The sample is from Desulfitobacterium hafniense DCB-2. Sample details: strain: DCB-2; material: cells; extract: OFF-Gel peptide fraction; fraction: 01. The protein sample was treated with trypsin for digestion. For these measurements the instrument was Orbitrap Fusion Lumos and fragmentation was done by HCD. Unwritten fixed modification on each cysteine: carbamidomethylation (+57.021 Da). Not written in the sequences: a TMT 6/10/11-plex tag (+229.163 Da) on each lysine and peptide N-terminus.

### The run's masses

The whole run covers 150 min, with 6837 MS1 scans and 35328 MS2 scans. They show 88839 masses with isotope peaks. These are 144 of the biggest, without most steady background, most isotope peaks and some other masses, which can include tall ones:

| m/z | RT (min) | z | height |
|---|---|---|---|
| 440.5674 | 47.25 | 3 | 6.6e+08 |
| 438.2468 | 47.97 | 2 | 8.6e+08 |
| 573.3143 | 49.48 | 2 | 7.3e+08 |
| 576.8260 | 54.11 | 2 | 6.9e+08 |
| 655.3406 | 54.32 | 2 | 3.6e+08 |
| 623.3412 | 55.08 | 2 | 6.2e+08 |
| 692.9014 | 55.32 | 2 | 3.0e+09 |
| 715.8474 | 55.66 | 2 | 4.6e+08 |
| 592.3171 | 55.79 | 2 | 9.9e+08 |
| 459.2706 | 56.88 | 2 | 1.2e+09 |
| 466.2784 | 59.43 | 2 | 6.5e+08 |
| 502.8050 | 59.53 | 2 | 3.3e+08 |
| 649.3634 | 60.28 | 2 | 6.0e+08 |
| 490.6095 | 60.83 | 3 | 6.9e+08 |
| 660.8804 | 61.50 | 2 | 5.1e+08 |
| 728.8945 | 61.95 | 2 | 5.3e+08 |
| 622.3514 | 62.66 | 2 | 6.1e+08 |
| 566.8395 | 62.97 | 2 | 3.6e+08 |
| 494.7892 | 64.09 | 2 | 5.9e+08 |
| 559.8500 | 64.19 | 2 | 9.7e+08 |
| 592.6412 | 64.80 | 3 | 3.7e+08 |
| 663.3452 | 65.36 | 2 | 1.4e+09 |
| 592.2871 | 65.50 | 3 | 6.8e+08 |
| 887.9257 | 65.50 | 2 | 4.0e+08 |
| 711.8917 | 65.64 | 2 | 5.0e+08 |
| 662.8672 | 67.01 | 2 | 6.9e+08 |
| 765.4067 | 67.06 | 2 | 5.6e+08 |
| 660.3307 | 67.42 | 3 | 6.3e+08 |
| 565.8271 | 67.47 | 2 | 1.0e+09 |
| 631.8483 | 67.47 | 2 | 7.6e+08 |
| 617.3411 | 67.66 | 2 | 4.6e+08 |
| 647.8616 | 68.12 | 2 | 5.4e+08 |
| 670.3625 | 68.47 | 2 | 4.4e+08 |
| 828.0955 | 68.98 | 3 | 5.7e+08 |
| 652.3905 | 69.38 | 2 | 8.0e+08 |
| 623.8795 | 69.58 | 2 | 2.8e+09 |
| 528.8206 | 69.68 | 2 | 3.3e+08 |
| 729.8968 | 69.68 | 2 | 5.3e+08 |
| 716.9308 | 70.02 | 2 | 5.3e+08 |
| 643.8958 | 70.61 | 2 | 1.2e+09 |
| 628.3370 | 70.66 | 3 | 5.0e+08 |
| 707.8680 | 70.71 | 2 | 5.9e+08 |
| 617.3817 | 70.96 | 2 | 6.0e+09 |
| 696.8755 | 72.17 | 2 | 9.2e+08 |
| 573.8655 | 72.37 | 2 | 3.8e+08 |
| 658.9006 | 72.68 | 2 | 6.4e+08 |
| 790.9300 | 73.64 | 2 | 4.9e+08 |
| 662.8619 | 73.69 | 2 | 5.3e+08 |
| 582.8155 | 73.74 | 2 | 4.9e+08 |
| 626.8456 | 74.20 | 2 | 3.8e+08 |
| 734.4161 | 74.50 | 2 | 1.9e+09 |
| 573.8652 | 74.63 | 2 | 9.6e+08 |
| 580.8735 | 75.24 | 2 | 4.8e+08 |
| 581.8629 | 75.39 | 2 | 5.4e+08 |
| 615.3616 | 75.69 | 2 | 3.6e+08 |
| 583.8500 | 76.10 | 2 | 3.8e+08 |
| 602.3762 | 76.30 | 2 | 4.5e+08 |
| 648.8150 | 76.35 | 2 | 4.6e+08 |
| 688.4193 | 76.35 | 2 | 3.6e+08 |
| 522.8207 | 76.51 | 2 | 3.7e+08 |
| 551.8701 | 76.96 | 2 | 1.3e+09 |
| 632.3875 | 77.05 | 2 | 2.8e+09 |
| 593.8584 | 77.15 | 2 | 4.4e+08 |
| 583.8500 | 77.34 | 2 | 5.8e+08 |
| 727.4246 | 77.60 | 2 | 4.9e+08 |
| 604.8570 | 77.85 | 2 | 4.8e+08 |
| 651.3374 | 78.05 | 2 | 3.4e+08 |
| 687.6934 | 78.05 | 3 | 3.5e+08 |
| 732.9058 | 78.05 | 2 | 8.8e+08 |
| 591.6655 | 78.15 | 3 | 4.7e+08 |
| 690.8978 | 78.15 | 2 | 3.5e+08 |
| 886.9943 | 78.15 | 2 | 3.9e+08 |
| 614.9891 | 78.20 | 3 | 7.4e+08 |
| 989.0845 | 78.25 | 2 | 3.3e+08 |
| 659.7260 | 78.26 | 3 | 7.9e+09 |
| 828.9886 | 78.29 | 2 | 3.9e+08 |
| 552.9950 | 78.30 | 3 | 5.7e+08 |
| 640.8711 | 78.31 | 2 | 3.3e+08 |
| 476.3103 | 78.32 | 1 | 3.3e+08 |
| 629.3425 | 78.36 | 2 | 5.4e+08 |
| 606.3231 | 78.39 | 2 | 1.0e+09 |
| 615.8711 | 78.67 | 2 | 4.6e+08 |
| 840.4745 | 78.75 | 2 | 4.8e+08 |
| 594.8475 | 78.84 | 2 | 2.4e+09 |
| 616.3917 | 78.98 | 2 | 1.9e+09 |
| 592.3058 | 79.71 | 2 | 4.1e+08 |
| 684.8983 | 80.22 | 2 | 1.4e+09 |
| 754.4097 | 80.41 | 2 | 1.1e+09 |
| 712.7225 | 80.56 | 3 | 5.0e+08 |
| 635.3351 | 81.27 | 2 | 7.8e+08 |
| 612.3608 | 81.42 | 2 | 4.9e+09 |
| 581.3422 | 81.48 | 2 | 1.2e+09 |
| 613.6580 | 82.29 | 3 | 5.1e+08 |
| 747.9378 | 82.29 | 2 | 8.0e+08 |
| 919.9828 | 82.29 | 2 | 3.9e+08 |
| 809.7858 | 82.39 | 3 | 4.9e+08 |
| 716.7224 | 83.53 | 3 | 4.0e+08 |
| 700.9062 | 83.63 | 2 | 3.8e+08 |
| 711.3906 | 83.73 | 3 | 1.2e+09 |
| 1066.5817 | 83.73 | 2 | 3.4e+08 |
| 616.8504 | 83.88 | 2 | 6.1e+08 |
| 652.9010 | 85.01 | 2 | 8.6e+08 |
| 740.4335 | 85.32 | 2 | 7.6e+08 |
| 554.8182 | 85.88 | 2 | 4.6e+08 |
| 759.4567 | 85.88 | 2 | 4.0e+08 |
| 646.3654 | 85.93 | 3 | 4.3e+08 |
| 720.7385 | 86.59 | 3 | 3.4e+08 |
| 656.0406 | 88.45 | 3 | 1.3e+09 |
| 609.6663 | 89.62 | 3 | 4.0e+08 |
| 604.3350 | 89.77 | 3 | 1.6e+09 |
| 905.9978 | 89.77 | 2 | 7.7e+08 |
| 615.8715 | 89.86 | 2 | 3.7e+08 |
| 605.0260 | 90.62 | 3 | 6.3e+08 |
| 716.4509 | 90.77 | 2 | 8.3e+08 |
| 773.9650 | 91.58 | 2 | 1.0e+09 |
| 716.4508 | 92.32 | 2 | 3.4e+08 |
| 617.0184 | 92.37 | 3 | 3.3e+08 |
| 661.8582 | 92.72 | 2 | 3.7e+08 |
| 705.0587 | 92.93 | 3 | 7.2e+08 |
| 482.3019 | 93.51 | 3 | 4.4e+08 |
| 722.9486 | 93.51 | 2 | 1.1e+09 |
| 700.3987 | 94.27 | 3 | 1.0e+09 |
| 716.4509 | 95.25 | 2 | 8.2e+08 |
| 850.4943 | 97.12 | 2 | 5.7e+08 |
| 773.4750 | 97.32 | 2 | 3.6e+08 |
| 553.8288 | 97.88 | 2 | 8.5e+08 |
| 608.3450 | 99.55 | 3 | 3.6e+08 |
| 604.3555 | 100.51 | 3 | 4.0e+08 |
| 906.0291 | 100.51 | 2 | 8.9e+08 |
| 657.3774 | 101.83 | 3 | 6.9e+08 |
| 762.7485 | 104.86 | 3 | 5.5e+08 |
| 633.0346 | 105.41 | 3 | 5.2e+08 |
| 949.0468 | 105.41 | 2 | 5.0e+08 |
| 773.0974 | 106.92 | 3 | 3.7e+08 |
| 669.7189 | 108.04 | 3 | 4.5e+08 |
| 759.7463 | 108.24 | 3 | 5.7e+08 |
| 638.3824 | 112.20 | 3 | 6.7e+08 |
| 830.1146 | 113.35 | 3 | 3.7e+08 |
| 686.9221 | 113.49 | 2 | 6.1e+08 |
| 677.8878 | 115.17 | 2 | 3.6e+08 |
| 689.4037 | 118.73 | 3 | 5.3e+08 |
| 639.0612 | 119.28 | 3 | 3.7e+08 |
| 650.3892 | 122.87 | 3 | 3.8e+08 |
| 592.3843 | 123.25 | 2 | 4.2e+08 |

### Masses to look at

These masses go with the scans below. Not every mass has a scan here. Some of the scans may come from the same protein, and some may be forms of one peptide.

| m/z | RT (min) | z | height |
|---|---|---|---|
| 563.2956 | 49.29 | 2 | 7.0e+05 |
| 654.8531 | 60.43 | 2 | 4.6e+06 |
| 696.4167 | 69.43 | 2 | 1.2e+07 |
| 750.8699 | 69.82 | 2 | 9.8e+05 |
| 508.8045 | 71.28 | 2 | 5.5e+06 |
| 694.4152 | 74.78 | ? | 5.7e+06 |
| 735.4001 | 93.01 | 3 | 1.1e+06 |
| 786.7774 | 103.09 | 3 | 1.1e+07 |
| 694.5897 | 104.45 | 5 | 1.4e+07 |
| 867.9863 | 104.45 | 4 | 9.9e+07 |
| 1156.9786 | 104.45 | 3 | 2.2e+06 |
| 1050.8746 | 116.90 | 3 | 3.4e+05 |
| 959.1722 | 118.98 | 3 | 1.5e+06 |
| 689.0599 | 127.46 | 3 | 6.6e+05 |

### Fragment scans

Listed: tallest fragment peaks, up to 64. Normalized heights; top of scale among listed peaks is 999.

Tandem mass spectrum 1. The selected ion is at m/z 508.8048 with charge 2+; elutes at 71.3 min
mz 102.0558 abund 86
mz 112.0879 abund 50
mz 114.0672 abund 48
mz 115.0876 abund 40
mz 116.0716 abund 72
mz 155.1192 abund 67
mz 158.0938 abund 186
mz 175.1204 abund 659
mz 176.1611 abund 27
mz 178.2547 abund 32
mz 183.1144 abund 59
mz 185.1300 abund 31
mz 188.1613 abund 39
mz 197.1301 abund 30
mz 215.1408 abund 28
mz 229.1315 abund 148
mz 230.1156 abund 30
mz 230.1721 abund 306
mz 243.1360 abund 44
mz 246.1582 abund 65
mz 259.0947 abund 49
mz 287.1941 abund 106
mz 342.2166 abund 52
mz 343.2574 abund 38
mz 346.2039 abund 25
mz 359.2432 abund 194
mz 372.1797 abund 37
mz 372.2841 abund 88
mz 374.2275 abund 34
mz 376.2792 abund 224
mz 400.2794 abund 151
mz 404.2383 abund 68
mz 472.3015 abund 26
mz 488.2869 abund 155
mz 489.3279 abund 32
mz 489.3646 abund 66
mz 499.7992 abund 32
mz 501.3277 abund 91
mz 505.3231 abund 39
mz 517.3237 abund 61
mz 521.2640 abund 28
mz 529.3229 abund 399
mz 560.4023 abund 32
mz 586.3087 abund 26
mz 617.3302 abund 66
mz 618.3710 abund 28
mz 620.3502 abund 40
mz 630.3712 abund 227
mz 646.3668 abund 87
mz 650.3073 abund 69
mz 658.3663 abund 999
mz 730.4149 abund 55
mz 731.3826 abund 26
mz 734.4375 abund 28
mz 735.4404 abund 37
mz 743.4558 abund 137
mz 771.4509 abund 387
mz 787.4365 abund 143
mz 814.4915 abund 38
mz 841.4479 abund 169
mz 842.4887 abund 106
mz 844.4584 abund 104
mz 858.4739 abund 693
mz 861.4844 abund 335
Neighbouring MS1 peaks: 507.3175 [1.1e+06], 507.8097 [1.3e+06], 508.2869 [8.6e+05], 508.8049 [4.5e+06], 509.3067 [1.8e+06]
What each peak is:
m/z 175.1204: y1
m/z 246.1582: y2
m/z 359.2432: y3
m/z 488.2869: y4
m/z 617.3302: y5
m/z 730.4149: y6
m/z 287.1941: b1
m/z 400.2794: b2
m/z 529.3229: b3
m/z 658.3663: b4
m/z 771.4509: b5
m/z 842.4887: b6
m/z 158.0938: y1-NH3
m/z 229.1315: y2-NH3
m/z 342.2166: y3-NH3
m/z 372.2841: a2
m/z 501.3277: a3
m/z 630.3712: a4
m/z 743.4558: a5
m/z 814.4915: a6
m/z 499.7992: prec-H2O²⁺
m/z 185.1300: internal LA
m/z 215.1408: internal LE-CO
m/z 243.1360: internal LE
m/z 259.0947: internal EE
m/z 372.1797: internal LEE
m/z 102.0558: immonium E
m/z 112.0879: immonium R-NH3
m/z 230.1721: intact tag
Candidate: GLEELAR (99%)

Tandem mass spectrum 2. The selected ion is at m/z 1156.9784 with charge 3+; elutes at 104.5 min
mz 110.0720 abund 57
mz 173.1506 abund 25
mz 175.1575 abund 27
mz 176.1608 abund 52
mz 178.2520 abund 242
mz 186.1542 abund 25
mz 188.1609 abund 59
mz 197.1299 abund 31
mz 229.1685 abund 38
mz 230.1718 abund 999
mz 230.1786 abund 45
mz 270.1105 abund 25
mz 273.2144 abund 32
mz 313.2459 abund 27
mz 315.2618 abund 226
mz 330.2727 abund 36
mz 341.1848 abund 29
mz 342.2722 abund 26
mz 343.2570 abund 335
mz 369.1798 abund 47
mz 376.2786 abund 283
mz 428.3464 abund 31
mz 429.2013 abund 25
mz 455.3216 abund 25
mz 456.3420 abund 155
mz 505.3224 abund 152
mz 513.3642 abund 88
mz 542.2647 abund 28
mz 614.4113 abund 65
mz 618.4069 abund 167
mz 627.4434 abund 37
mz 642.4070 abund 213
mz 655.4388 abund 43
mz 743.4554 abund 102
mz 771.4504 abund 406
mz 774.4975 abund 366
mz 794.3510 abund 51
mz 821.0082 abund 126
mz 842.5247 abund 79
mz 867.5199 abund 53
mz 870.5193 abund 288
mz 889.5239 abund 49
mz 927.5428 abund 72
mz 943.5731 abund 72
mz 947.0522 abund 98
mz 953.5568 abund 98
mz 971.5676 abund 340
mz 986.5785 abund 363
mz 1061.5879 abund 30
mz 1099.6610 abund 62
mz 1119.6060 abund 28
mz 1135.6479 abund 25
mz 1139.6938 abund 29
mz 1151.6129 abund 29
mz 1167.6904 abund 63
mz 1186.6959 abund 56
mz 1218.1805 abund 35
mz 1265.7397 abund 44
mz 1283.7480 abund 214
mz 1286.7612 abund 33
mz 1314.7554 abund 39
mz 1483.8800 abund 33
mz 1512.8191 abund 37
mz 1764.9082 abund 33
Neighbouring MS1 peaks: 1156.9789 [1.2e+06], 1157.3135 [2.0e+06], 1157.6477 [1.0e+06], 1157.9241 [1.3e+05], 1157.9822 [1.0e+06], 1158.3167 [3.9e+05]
What each peak is:
m/z 376.2786: y1
m/z 505.3224: y2
m/z 618.4069: y3
m/z 774.4975: y5
m/z 889.5239: y6
m/z 986.5785: y7
m/z 1099.6610: y8
m/z 1186.6959: y9
m/z 1283.7480: y10
m/z 821.0082: y11²⁺
m/z 947.0522: y13²⁺
m/z 1151.6129: y16²⁺
m/z 343.2570: b1
m/z 456.3420: b2
m/z 513.3642: b3
m/z 642.4070: b4
m/z 771.4504: b5
m/z 870.5193: b6
m/z 971.5676: b7
m/z 1167.6904: b9
m/z 1314.7554: b10
m/z 1265.7397: y10-H2O
m/z 953.5568: b7-H2O
m/z 1512.8191: b12-CH4SO
m/z 1764.9082: b14-CH4SO
m/z 315.2618: a1
m/z 428.3464: a2
m/z 614.4113: a4
m/z 743.4554: a5
m/z 842.5247: a6
m/z 943.5731: a7
m/z 1139.6938: a9
m/z 1286.7612: a10
m/z 1135.6479: prec-CH4SO³⁺
m/z 197.1299: internal PV
m/z 270.1105: internal PDG
m/z 369.1798: internal PDGV
m/z 429.2013: internal LGEE
m/z 455.3216: internal KP
m/z 655.4388: internal KPSL
m/z 110.0720: immonium H
m/z 230.1718: intact tag
Candidate: ILGEEVTPVFM(+15.99)DHDKPSLPDGVLEK (99%)

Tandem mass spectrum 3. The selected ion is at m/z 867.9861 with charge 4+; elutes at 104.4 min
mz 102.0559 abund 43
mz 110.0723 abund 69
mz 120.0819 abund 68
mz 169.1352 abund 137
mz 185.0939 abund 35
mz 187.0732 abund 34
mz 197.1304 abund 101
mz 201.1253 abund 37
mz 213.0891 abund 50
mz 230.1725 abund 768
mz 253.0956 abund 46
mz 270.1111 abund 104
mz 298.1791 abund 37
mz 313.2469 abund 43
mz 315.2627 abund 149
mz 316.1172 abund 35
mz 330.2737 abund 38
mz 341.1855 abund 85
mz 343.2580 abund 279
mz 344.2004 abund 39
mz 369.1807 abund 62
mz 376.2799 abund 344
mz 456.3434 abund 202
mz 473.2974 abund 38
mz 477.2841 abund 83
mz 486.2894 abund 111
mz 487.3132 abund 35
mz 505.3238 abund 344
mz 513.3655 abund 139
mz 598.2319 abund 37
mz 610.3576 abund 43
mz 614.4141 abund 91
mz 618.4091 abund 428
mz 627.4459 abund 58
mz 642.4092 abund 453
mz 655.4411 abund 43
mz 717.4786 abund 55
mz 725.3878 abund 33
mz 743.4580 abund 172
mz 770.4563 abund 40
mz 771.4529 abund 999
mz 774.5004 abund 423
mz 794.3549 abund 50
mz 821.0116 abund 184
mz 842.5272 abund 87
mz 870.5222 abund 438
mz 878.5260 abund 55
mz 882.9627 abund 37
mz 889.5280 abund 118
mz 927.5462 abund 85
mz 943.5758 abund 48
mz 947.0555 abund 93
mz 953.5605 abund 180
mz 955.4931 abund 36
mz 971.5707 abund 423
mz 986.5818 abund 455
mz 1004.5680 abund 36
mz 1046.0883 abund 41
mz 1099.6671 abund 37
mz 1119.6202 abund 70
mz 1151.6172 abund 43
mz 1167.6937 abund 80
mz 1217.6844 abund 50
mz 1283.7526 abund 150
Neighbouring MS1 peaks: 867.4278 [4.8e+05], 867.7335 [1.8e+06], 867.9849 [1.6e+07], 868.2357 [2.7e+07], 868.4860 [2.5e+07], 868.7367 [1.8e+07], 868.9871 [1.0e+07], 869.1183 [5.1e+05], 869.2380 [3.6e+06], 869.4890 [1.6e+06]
Same neutral mass as scan 2, at another charge and at about the same time. The peaks in common include that scan's y5, y6, y7, y8, y10, y11²⁺, y13²⁺ and y16²⁺.
What each peak is:
m/z 376.2799: y1
m/z 505.3238: y2
m/z 618.4091: y3
m/z 717.4786: y4
m/z 774.5004: y5
m/z 889.5280: y6
m/z 986.5818: y7
m/z 1099.6671: y8
m/z 1283.7526: y10
m/z 821.0116: y11²⁺
m/z 878.5260: y12²⁺
m/z 947.0555: y13²⁺
m/z 1004.5680: y14²⁺
m/z 1151.6172: y16²⁺
m/z 343.2580: b1
m/z 456.3434: b2
m/z 513.3655: b3
m/z 642.4092: b4
m/z 771.4529: b5
m/z 870.5222: b6
m/z 971.5707: b7
m/z 1167.6937: b9
m/z 487.3132: y2-H2O
m/z 1119.6202: y16-CH4SO²⁺
m/z 953.5605: b7-H2O
m/z 315.2627: a1
m/z 614.4141: a4
m/z 743.4580: a5
m/z 842.5272: a6
m/z 943.5758: a7
m/z 169.1352: internal PV-CO
m/z 185.0939: internal PS
m/z 187.0732: internal GE
m/z 197.1304: internal PV
m/z 201.1253: internal VT
m/z 213.0891: internal PD
m/z 253.0956: internal DH
m/z 270.1111: internal PDG
m/z 298.1791: internal VTP
m/z 316.1172: internal GEE
m/z 344.2004: internal PVF
m/z 369.1807: internal PDGV
m/z 473.2974: internal DK
m/z 610.3576: internal HDK
m/z 655.4411: internal KPSL
m/z 725.3878: internal DHDK
m/z 102.0559: immonium E
m/z 110.0723: immonium H
m/z 120.0819: immonium F
m/z 230.1725: intact tag
Candidate: ILGEEVTPVFM(+15.99)DHDKPSLPDGVLEK (99%)

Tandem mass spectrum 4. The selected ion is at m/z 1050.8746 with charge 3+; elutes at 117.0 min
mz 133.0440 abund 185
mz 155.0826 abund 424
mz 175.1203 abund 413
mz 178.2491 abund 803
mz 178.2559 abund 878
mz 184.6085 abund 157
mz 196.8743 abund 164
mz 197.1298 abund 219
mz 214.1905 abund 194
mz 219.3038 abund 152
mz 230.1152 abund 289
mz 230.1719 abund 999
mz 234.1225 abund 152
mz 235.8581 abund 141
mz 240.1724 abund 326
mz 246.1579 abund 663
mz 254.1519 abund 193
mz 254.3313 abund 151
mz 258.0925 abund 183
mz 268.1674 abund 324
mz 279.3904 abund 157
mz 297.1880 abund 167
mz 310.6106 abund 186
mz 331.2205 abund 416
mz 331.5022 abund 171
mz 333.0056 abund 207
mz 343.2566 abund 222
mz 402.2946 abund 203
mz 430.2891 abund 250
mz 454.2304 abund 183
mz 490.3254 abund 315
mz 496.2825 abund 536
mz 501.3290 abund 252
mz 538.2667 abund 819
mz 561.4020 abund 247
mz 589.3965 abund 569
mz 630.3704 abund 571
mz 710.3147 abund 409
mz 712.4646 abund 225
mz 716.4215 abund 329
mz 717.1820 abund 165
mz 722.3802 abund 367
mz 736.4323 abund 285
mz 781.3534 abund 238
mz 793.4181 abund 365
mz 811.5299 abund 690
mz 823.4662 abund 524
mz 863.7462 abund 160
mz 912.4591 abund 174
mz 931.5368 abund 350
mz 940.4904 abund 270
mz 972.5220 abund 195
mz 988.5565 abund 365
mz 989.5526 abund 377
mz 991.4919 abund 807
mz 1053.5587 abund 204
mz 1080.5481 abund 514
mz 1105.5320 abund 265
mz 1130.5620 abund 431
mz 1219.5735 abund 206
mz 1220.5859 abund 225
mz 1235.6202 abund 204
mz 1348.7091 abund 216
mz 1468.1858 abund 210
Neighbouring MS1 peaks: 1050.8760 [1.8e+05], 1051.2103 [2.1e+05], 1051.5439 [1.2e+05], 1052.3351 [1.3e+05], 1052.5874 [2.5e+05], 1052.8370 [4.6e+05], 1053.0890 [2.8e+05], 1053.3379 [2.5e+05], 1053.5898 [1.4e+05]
What each peak is:
m/z 175.1203: y1
m/z 246.1579: y2
m/z 538.2667: y4
m/z 710.3147: y6
m/z 781.3534: y7
m/z 991.4919: y9
m/z 1105.5320: y10
m/z 1219.5735: y11
m/z 343.2566: b1
m/z 490.3254: b2
m/z 589.3965: b3
m/z 736.4323: b4
m/z 823.4662: b5
m/z 1080.5481: b7
m/z 561.4020: a3
m/z 268.1674: internal PGI
m/z 454.2304: internal PLAGD
m/z 133.0440: immonium C(cam)
m/z 230.1719: intact tag
m/z 1220.5859: y11+i
Candidate: IFVM(+15.99)SPCPGIITQEINNPLAGDYEAR (99%)

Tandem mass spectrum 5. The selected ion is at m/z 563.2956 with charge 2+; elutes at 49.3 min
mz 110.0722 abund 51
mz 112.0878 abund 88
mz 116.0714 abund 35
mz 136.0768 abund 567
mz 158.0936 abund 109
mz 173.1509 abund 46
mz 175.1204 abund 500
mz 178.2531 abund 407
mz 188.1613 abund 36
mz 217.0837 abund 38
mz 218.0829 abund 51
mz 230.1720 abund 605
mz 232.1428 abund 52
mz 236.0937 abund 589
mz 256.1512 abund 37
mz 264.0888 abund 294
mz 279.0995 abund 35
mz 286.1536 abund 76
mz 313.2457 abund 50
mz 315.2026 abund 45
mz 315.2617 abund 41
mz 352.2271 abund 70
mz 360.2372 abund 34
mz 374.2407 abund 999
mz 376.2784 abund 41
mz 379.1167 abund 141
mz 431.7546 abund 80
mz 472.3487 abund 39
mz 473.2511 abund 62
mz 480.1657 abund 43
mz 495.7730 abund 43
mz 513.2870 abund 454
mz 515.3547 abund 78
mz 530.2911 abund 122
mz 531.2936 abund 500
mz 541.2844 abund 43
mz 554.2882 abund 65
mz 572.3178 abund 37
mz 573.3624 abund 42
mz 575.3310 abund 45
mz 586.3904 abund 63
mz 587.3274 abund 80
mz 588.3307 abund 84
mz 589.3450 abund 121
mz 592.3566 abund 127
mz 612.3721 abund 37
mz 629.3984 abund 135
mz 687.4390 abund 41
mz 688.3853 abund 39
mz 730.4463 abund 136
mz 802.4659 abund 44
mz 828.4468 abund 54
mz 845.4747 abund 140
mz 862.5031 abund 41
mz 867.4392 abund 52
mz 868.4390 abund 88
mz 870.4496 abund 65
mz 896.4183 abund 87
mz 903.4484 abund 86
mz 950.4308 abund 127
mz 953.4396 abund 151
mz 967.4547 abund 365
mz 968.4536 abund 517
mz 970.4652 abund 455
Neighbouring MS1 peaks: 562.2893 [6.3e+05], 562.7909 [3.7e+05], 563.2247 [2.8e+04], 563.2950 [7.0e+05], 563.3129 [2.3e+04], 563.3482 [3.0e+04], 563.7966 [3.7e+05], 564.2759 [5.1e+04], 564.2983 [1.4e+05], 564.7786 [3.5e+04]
What each peak is: none
Candidate: unassigned

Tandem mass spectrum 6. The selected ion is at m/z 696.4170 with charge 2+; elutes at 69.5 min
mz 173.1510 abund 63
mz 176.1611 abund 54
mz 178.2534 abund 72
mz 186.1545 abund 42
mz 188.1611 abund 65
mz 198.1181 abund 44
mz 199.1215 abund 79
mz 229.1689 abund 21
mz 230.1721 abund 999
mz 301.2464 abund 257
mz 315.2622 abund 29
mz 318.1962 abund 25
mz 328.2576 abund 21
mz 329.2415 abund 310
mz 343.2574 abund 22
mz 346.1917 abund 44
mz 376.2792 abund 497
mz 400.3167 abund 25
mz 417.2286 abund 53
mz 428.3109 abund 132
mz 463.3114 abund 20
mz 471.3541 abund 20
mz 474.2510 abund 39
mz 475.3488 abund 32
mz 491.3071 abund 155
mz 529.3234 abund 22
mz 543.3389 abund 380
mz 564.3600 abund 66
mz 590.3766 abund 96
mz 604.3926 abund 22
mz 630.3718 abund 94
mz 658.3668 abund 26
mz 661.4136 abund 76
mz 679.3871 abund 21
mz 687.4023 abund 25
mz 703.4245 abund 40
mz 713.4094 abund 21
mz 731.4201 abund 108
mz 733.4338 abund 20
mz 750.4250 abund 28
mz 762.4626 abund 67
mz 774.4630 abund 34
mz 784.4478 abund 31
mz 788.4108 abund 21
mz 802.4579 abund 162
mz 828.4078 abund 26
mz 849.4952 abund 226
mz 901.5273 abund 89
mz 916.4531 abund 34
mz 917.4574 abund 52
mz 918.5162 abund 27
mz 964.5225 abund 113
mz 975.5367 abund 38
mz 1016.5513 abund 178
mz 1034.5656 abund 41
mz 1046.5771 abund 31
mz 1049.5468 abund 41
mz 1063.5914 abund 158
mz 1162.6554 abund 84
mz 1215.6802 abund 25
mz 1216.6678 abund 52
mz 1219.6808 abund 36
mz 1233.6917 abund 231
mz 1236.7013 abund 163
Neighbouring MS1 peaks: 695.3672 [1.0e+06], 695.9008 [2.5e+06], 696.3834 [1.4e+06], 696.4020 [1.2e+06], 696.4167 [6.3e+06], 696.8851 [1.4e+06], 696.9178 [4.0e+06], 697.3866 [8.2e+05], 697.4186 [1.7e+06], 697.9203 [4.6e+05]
What each peak is:
m/z 376.2792: y1
m/z 491.3071: y2
m/z 590.3766: y3
m/z 661.4136: y4
m/z 762.4626: y5
m/z 849.4952: y6
m/z 964.5225: y7
m/z 1063.5914: y8
m/z 329.2415: b1
m/z 428.3109: b2
m/z 543.3389: b3
m/z 630.3718: b4
m/z 731.4201: b5
m/z 802.4579: b6
m/z 901.5273: b7
m/z 1016.5513: b8
m/z 474.2510: y7-NH3²⁺
m/z 713.4094: b5-H2O
m/z 784.4478: b6-H2O
m/z 301.2464: a1
m/z 400.3167: a2
m/z 703.4245: a5
m/z 774.4630: a6
m/z 230.1721: intact tag
Candidate: VVDSTAVDK (99%)

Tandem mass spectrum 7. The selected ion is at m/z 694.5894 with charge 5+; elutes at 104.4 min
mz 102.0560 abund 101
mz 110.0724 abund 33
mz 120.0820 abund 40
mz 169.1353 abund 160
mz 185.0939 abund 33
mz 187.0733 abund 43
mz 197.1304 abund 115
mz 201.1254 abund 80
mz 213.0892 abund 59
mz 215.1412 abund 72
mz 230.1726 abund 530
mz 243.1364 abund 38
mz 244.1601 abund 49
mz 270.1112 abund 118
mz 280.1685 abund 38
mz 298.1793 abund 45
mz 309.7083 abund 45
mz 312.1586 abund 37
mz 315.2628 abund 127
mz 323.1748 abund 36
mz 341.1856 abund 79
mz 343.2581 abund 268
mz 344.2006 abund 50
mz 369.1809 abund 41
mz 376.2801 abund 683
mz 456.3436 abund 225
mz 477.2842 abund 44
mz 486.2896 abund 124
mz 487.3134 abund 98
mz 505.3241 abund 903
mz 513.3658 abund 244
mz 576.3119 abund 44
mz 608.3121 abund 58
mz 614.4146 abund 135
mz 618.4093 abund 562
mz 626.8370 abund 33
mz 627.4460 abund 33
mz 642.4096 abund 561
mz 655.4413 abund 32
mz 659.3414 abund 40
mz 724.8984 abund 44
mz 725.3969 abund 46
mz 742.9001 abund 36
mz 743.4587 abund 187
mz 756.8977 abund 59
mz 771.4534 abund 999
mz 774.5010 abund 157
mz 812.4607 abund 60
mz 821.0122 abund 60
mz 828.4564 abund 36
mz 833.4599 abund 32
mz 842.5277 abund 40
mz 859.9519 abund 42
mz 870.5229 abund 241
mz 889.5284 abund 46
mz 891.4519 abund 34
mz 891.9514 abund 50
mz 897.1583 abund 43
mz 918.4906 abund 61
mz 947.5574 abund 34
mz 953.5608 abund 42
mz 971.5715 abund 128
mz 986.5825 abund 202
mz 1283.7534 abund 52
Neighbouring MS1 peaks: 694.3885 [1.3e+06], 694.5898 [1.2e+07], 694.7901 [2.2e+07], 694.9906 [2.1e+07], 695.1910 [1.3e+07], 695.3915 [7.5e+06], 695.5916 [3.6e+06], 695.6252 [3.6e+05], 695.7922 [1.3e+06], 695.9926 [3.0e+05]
Same neutral mass as scan 2, at another charge and at about the same time. Shared peaks include that scan's y1, y2, y3, y5, y6, y7, y10 and y11²⁺.
What each peak is:
m/z 376.2801: y1
m/z 505.3241: y2
m/z 618.4093: y3
m/z 309.7083: y3²⁺
m/z 774.5010: y5
m/z 889.5284: y6
m/z 986.5825: y7
m/z 1283.7534: y10
m/z 821.0122: y11²⁺
m/z 833.4599: y18³⁺
m/z 343.2581: b1
m/z 456.3436: b2
m/z 513.3658: b3
m/z 642.4096: b4
m/z 771.4534: b5
m/z 870.5229: b6
m/z 971.5715: b7
m/z 828.4564: b18³⁺
m/z 487.3134: y2-H2O
m/z 244.1601: y2-H2O²⁺
m/z 953.5608: b7-H2O
m/z 315.2628: a1
m/z 614.4146: a4
m/z 743.4587: a5
m/z 842.5277: a6
m/z 169.1353: internal PV-CO
m/z 185.0939: internal PS
m/z 187.0733: internal GE
m/z 197.1304: internal PV
m/z 201.1254: internal VT
m/z 213.0892: internal PD
m/z 215.1412: internal LE-CO
m/z 243.1364: internal LE
m/z 270.1112: internal PDG
m/z 280.1685: internal VTP-H2O
m/z 298.1793: internal VTP
m/z 344.2006: internal PVF
m/z 369.1809: internal PDGV
m/z 655.4413: internal KPSL
m/z 102.0560: immonium E
m/z 110.0724: immonium H
m/z 120.0820: immonium F
m/z 230.1726: intact tag
Candidate: ILGEEVTPVFM(+15.99)DHDKPSLPDGVLEK (99%)

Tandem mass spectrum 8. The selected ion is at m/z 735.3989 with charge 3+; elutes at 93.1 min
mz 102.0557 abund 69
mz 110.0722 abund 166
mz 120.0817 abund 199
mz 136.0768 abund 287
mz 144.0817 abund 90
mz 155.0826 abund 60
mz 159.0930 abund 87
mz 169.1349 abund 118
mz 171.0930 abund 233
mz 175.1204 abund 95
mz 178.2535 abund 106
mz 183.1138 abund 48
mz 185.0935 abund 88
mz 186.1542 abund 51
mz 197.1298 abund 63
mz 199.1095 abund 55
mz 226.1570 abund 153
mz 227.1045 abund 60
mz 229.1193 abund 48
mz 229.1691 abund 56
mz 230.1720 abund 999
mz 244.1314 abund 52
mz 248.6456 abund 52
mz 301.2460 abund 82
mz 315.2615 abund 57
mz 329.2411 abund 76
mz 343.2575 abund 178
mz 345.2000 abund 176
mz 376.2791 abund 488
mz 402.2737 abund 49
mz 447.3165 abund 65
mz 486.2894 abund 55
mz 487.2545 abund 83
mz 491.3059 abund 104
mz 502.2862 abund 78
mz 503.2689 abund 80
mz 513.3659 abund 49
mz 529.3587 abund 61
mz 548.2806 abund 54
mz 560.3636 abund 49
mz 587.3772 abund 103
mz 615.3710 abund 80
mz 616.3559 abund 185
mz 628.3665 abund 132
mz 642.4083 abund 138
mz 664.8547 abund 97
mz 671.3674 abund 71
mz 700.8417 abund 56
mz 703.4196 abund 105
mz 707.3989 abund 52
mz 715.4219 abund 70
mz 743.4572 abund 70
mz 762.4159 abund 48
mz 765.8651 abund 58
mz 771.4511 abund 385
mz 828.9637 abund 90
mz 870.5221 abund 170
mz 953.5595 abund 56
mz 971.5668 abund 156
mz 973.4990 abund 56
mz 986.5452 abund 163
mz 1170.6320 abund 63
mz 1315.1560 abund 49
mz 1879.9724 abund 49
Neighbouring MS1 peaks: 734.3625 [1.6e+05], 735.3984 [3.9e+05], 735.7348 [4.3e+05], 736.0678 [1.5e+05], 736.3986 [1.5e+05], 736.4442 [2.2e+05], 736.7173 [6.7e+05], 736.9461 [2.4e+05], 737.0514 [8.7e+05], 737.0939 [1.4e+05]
Relative to scan 7, this peptide measures about 1264.74 Da lighter. The peaks in common include that scan's b1, b3, b4, b5, b6, b7 and y1.
What each peak is:
m/z 376.2791: y1
m/z 491.3059: y2
m/z 628.3665: y3
m/z 343.2575: b1
m/z 513.3659: b3
m/z 642.4083: b4
m/z 771.4511: b5
m/z 870.5221: b6
m/z 971.5668: b7
m/z 973.4990: y6-CH4SO
m/z 953.5595: b7-H2O
m/z 315.2615: a1
m/z 743.4572: a5
m/z 102.0557: immonium E
m/z 110.0722: immonium H
m/z 120.0817: immonium F
m/z 230.1720: intact tag
Candidate: ILGEEVTPVFM(+15.99)DHDK (90%); alternatively ILGEEVTP(+15.99)VFMDHDK (10%)
Localization is not certain.

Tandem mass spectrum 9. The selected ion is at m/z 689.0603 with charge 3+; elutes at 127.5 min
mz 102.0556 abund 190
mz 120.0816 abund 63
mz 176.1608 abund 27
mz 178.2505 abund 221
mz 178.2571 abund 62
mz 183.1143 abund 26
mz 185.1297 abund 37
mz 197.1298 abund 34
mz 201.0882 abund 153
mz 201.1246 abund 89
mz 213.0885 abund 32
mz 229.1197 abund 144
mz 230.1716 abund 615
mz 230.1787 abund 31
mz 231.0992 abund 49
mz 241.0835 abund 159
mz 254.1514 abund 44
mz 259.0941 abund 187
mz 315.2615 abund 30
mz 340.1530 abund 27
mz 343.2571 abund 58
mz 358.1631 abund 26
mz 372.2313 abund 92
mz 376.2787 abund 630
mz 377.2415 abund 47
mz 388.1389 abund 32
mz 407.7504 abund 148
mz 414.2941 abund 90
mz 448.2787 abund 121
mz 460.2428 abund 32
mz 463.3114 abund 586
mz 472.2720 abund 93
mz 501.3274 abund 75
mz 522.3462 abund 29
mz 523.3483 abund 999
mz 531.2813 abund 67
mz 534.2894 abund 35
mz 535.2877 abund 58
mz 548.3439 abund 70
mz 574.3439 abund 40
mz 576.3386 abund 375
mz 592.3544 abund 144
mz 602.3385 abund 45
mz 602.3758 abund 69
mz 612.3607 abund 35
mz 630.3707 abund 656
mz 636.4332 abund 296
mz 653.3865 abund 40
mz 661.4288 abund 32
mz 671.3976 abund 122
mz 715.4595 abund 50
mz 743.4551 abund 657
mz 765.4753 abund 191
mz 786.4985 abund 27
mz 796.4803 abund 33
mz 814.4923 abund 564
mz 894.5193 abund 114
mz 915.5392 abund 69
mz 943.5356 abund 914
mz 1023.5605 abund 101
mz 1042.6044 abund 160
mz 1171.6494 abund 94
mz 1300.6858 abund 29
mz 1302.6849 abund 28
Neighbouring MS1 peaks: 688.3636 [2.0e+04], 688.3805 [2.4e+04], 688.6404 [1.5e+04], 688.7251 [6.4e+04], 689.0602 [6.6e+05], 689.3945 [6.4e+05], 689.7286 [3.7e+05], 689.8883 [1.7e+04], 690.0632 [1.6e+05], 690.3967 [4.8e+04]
What each peak is:
m/z 376.2787: y1
m/z 523.3483: y2
m/z 636.4332: y3
m/z 765.4753: y4
m/z 894.5193: y5
m/z 1023.5605: y6
m/z 343.2571: b1
m/z 414.2941: b2
m/z 501.3274: b3
m/z 630.3707: b4
m/z 743.4551: b5
m/z 814.4923: b6
m/z 943.5356: b7
m/z 1042.6044: b8
m/z 1171.6494: b9
m/z 1300.6858: b10
m/z 612.3607: b4-H2O
m/z 796.4803: b6-H2O
m/z 315.2615: a1
m/z 602.3758: a4
m/z 715.4595: a5
m/z 786.4985: a6
m/z 915.5392: a7
m/z 185.1297: internal LA
m/z 201.0882: internal AE
m/z 201.1246: internal EV-CO
m/z 229.1197: internal EV
m/z 231.0992: internal EE-CO
m/z 241.0835: internal EE-H2O
m/z 259.0941: internal EE
m/z 340.1530: internal EVE-H2O
m/z 358.1631: internal EVE
m/z 388.1389: internal EEE
m/z 102.0556: immonium E
m/z 120.0816: immonium F
m/z 230.1716: intact tag
Candidate: LASELAEVEEEIFK (99%)

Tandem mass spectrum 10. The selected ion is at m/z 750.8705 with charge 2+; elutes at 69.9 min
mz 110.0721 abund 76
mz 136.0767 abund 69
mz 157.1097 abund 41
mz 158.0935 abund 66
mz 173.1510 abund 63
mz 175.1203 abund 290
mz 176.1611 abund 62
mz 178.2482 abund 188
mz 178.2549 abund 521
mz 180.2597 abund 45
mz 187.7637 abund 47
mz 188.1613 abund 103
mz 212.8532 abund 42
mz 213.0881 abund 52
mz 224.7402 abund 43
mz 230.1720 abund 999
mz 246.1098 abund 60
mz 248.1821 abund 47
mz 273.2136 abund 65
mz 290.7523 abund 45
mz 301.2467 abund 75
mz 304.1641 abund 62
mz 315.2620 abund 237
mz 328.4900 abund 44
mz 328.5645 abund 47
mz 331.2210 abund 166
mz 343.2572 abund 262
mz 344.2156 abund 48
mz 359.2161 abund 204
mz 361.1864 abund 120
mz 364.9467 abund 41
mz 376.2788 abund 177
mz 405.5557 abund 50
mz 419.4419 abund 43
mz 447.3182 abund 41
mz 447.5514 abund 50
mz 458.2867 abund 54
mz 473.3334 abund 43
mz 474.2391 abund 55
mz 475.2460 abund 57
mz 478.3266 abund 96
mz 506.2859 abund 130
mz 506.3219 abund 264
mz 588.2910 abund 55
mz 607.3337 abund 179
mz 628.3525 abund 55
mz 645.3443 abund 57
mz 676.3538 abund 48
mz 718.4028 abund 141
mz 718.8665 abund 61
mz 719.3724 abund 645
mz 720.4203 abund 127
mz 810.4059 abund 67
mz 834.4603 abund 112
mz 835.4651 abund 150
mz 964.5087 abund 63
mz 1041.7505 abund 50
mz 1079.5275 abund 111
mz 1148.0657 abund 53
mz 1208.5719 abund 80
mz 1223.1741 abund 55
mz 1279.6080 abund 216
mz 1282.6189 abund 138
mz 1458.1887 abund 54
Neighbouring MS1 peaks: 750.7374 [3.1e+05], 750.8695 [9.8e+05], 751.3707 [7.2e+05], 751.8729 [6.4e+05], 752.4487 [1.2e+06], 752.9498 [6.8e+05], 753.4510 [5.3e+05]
What each peak is:
m/z 175.1203: y1
m/z 304.1641: y2
m/z 359.2161: b1
m/z 506.2859: b2
m/z 607.3337: b3
m/z 720.4203: b4
m/z 834.4603: b5
m/z 157.1097: y1-H2O
m/z 158.0935: y1-NH3
m/z 331.2210: a1
m/z 718.8665: prec-CH4SO²⁺
m/z 230.1720: intact tag
Candidate: EFTINESM(+15.99)ER (99%)

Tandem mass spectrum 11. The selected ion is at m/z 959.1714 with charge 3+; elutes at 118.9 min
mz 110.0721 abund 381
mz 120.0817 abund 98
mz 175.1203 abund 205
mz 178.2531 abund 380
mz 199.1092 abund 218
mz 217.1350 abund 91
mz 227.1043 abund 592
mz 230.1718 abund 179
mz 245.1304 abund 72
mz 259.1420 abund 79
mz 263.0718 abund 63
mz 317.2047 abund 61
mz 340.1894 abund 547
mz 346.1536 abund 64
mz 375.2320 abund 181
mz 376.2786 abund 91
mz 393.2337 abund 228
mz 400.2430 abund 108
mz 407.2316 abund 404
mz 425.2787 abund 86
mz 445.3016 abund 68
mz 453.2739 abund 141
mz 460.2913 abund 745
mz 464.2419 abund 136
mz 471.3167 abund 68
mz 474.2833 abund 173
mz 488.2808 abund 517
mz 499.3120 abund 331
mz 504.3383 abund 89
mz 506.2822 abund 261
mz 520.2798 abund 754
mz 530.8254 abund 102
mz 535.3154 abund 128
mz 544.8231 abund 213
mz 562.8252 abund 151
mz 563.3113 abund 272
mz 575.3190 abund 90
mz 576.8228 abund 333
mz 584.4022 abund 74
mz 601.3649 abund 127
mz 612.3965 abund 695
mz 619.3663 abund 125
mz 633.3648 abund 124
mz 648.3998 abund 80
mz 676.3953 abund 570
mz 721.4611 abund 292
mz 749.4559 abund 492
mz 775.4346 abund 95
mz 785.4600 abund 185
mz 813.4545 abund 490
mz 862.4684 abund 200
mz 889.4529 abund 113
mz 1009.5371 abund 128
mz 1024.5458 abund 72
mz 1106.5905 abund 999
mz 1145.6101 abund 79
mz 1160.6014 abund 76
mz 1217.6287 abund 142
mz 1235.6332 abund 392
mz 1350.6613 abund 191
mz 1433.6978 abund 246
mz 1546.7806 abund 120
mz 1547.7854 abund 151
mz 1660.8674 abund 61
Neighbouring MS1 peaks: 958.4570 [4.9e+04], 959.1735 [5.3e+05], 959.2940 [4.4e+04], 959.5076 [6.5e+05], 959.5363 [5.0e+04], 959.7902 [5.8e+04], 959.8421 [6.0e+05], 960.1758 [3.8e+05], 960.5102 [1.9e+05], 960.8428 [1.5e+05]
What each peak is:
m/z 175.1203: y1
m/z 460.2913: y4
m/z 575.3190: y5
m/z 775.4346: y7
m/z 862.4684: y8
m/z 1009.5371: y9
m/z 1106.5905: y10
m/z 1235.6332: y11
m/z 1350.6613: y12
m/z 317.2047: b1
m/z 464.2419: b2
m/z 563.3113: b3
m/z 676.3953: b4
m/z 813.4545: b5
m/z 407.2316: b5²⁺
m/z 520.2798: b7²⁺
m/z 576.8228: b8²⁺
m/z 633.3648: b9²⁺
m/z 259.1420: y2-NH3
m/z 1217.6287: y11-H2O
m/z 1433.6978: y13-CH4SO
m/z 1546.7806: y14-CH4SO
m/z 400.2430: b2-CH4SO
m/z 499.3120: b3-CH4SO
m/z 612.3965: b4-CH4SO
m/z 749.4559: b5-CH4SO
m/z 535.3154: a3
m/z 648.3998: a4
m/z 785.4600: a5
m/z 199.1092: internal PE-CO
m/z 217.1350: internal PF-CO
m/z 227.1043: internal PE
m/z 245.1304: internal PF
m/z 263.0718: internal M(+15.99)D
m/z 340.1894: internal PEL
m/z 453.2739: internal PELL
m/z 110.0721: immonium H
m/z 120.0817: immonium F
m/z 230.1718: intact tag
m/z 1547.7854: y14-CH4SO+i
Candidate: SM(+15.99)VLHPELLLM(+15.99)DEPFSSLDALTR (99%)

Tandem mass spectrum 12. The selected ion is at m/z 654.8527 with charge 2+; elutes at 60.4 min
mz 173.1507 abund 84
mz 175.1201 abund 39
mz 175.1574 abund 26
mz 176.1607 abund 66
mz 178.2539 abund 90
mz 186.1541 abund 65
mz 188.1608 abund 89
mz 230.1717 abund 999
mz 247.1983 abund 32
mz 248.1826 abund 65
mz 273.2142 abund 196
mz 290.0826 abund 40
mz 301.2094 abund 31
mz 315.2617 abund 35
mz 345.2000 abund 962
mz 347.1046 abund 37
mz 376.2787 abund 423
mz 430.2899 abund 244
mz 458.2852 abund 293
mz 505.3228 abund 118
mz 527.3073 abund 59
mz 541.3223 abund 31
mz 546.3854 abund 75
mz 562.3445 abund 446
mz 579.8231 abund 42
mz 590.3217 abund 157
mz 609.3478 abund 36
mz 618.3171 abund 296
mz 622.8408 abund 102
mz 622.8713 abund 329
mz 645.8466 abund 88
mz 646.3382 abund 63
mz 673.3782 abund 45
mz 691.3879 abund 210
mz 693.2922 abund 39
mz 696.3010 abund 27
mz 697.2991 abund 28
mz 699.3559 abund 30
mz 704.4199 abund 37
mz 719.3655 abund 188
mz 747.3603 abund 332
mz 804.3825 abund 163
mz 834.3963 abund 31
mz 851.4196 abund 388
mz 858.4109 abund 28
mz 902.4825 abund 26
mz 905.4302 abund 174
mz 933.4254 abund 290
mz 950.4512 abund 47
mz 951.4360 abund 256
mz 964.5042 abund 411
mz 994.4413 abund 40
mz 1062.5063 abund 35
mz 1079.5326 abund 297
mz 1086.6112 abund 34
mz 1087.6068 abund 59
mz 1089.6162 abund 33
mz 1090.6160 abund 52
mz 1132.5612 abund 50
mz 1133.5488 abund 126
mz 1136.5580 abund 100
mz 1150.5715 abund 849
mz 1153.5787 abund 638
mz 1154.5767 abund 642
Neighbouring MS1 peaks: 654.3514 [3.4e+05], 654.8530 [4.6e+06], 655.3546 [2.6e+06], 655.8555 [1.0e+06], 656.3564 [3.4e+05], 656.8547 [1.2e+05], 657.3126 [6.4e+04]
What each peak is:
m/z 376.2787: y1
m/z 505.3228: y2
m/z 562.3445: y3
m/z 691.3879: y4
m/z 851.4196: y5
m/z 964.5042: y6
m/z 345.2000: b1
m/z 458.2852: b2
m/z 618.3171: b3
m/z 747.3603: b4
m/z 804.3825: b5
m/z 933.4254: b6
m/z 673.3782: y4-H2O
m/z 834.3963: y5-NH3
m/z 430.2899: a2
m/z 590.3217: a3
m/z 719.3655: a4
m/z 905.4302: a6
m/z 645.8466: prec-H2O²⁺
m/z 646.3382: prec-NH3²⁺
m/z 290.0826: internal CE
m/z 347.1046: internal CEG
m/z 230.1717: intact tag
Candidate: DICEGEK (99%)

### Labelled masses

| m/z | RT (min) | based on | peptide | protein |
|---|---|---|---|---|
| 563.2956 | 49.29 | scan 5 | no label | - |
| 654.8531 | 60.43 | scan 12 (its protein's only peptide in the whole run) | DICEGEK | rqcP (rests on one peptide) |
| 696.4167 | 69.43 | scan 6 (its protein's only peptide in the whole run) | VVDSTAVDK | Transcriptional regulator, XRE family (B8FZM0) (rests on one peptide) |
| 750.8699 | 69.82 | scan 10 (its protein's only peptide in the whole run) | EFTINESM(+15.99)ER | Radical SAM domain protein (B8FYW7) (rests on one peptide) |
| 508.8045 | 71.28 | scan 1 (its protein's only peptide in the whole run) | GLEELAR | Uncharacterized protein (B8FZZ3) (rests on one peptide) |
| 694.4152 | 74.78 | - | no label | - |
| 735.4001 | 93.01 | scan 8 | ILGEEVTPVFM(+15.99)DHDK (site uncertain) | Cobalamin (Vitamin B12) biosynthesis CbiX protein (B8G240) |
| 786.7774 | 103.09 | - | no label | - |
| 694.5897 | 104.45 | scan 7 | ILGEEVTPVFM(+15.99)DHDKPSLPDGVLEK | Cobalamin (Vitamin B12) biosynthesis CbiX protein (B8G240) |
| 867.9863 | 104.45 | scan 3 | ILGEEVTPVFM(+15.99)DHDKPSLPDGVLEK | Cobalamin (Vitamin B12) biosynthesis CbiX protein (B8G240) |
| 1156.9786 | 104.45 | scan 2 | ILGEEVTPVFM(+15.99)DHDKPSLPDGVLEK | Cobalamin (Vitamin B12) biosynthesis CbiX protein (B8G240) |
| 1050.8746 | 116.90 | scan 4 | IFVM(+15.99)SPCPGIITQEINNPLAGDYEAR | ABC transporter related (B8FW71) |
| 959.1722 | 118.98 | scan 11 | SM(+15.99)VLHPELLLM(+15.99)DEPFSSLDALTR | ABC transporter related (B8FW71) |
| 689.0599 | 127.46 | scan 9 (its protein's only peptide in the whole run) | LASELAEVEEEIFK | tRNA (guanine-N(1)-)-methyltransferase C-terminal domain-containing protein (B8FRL2) (rests on one peptide) |

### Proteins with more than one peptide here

- Scans 2, 3, 7 and 8: 2 peptides of Cobalamin (Vitamin B12) biosynthesis CbiX protein (Dhaf_1302, B8G240). These scans cover residues 31-55 of its 122 residues.
- Scans 4 and 11: 2 peptides of ABC transporter related (Dhaf_2657, B8FW71). These scans cover residues 148-170 and 205-230 of its 254 residues.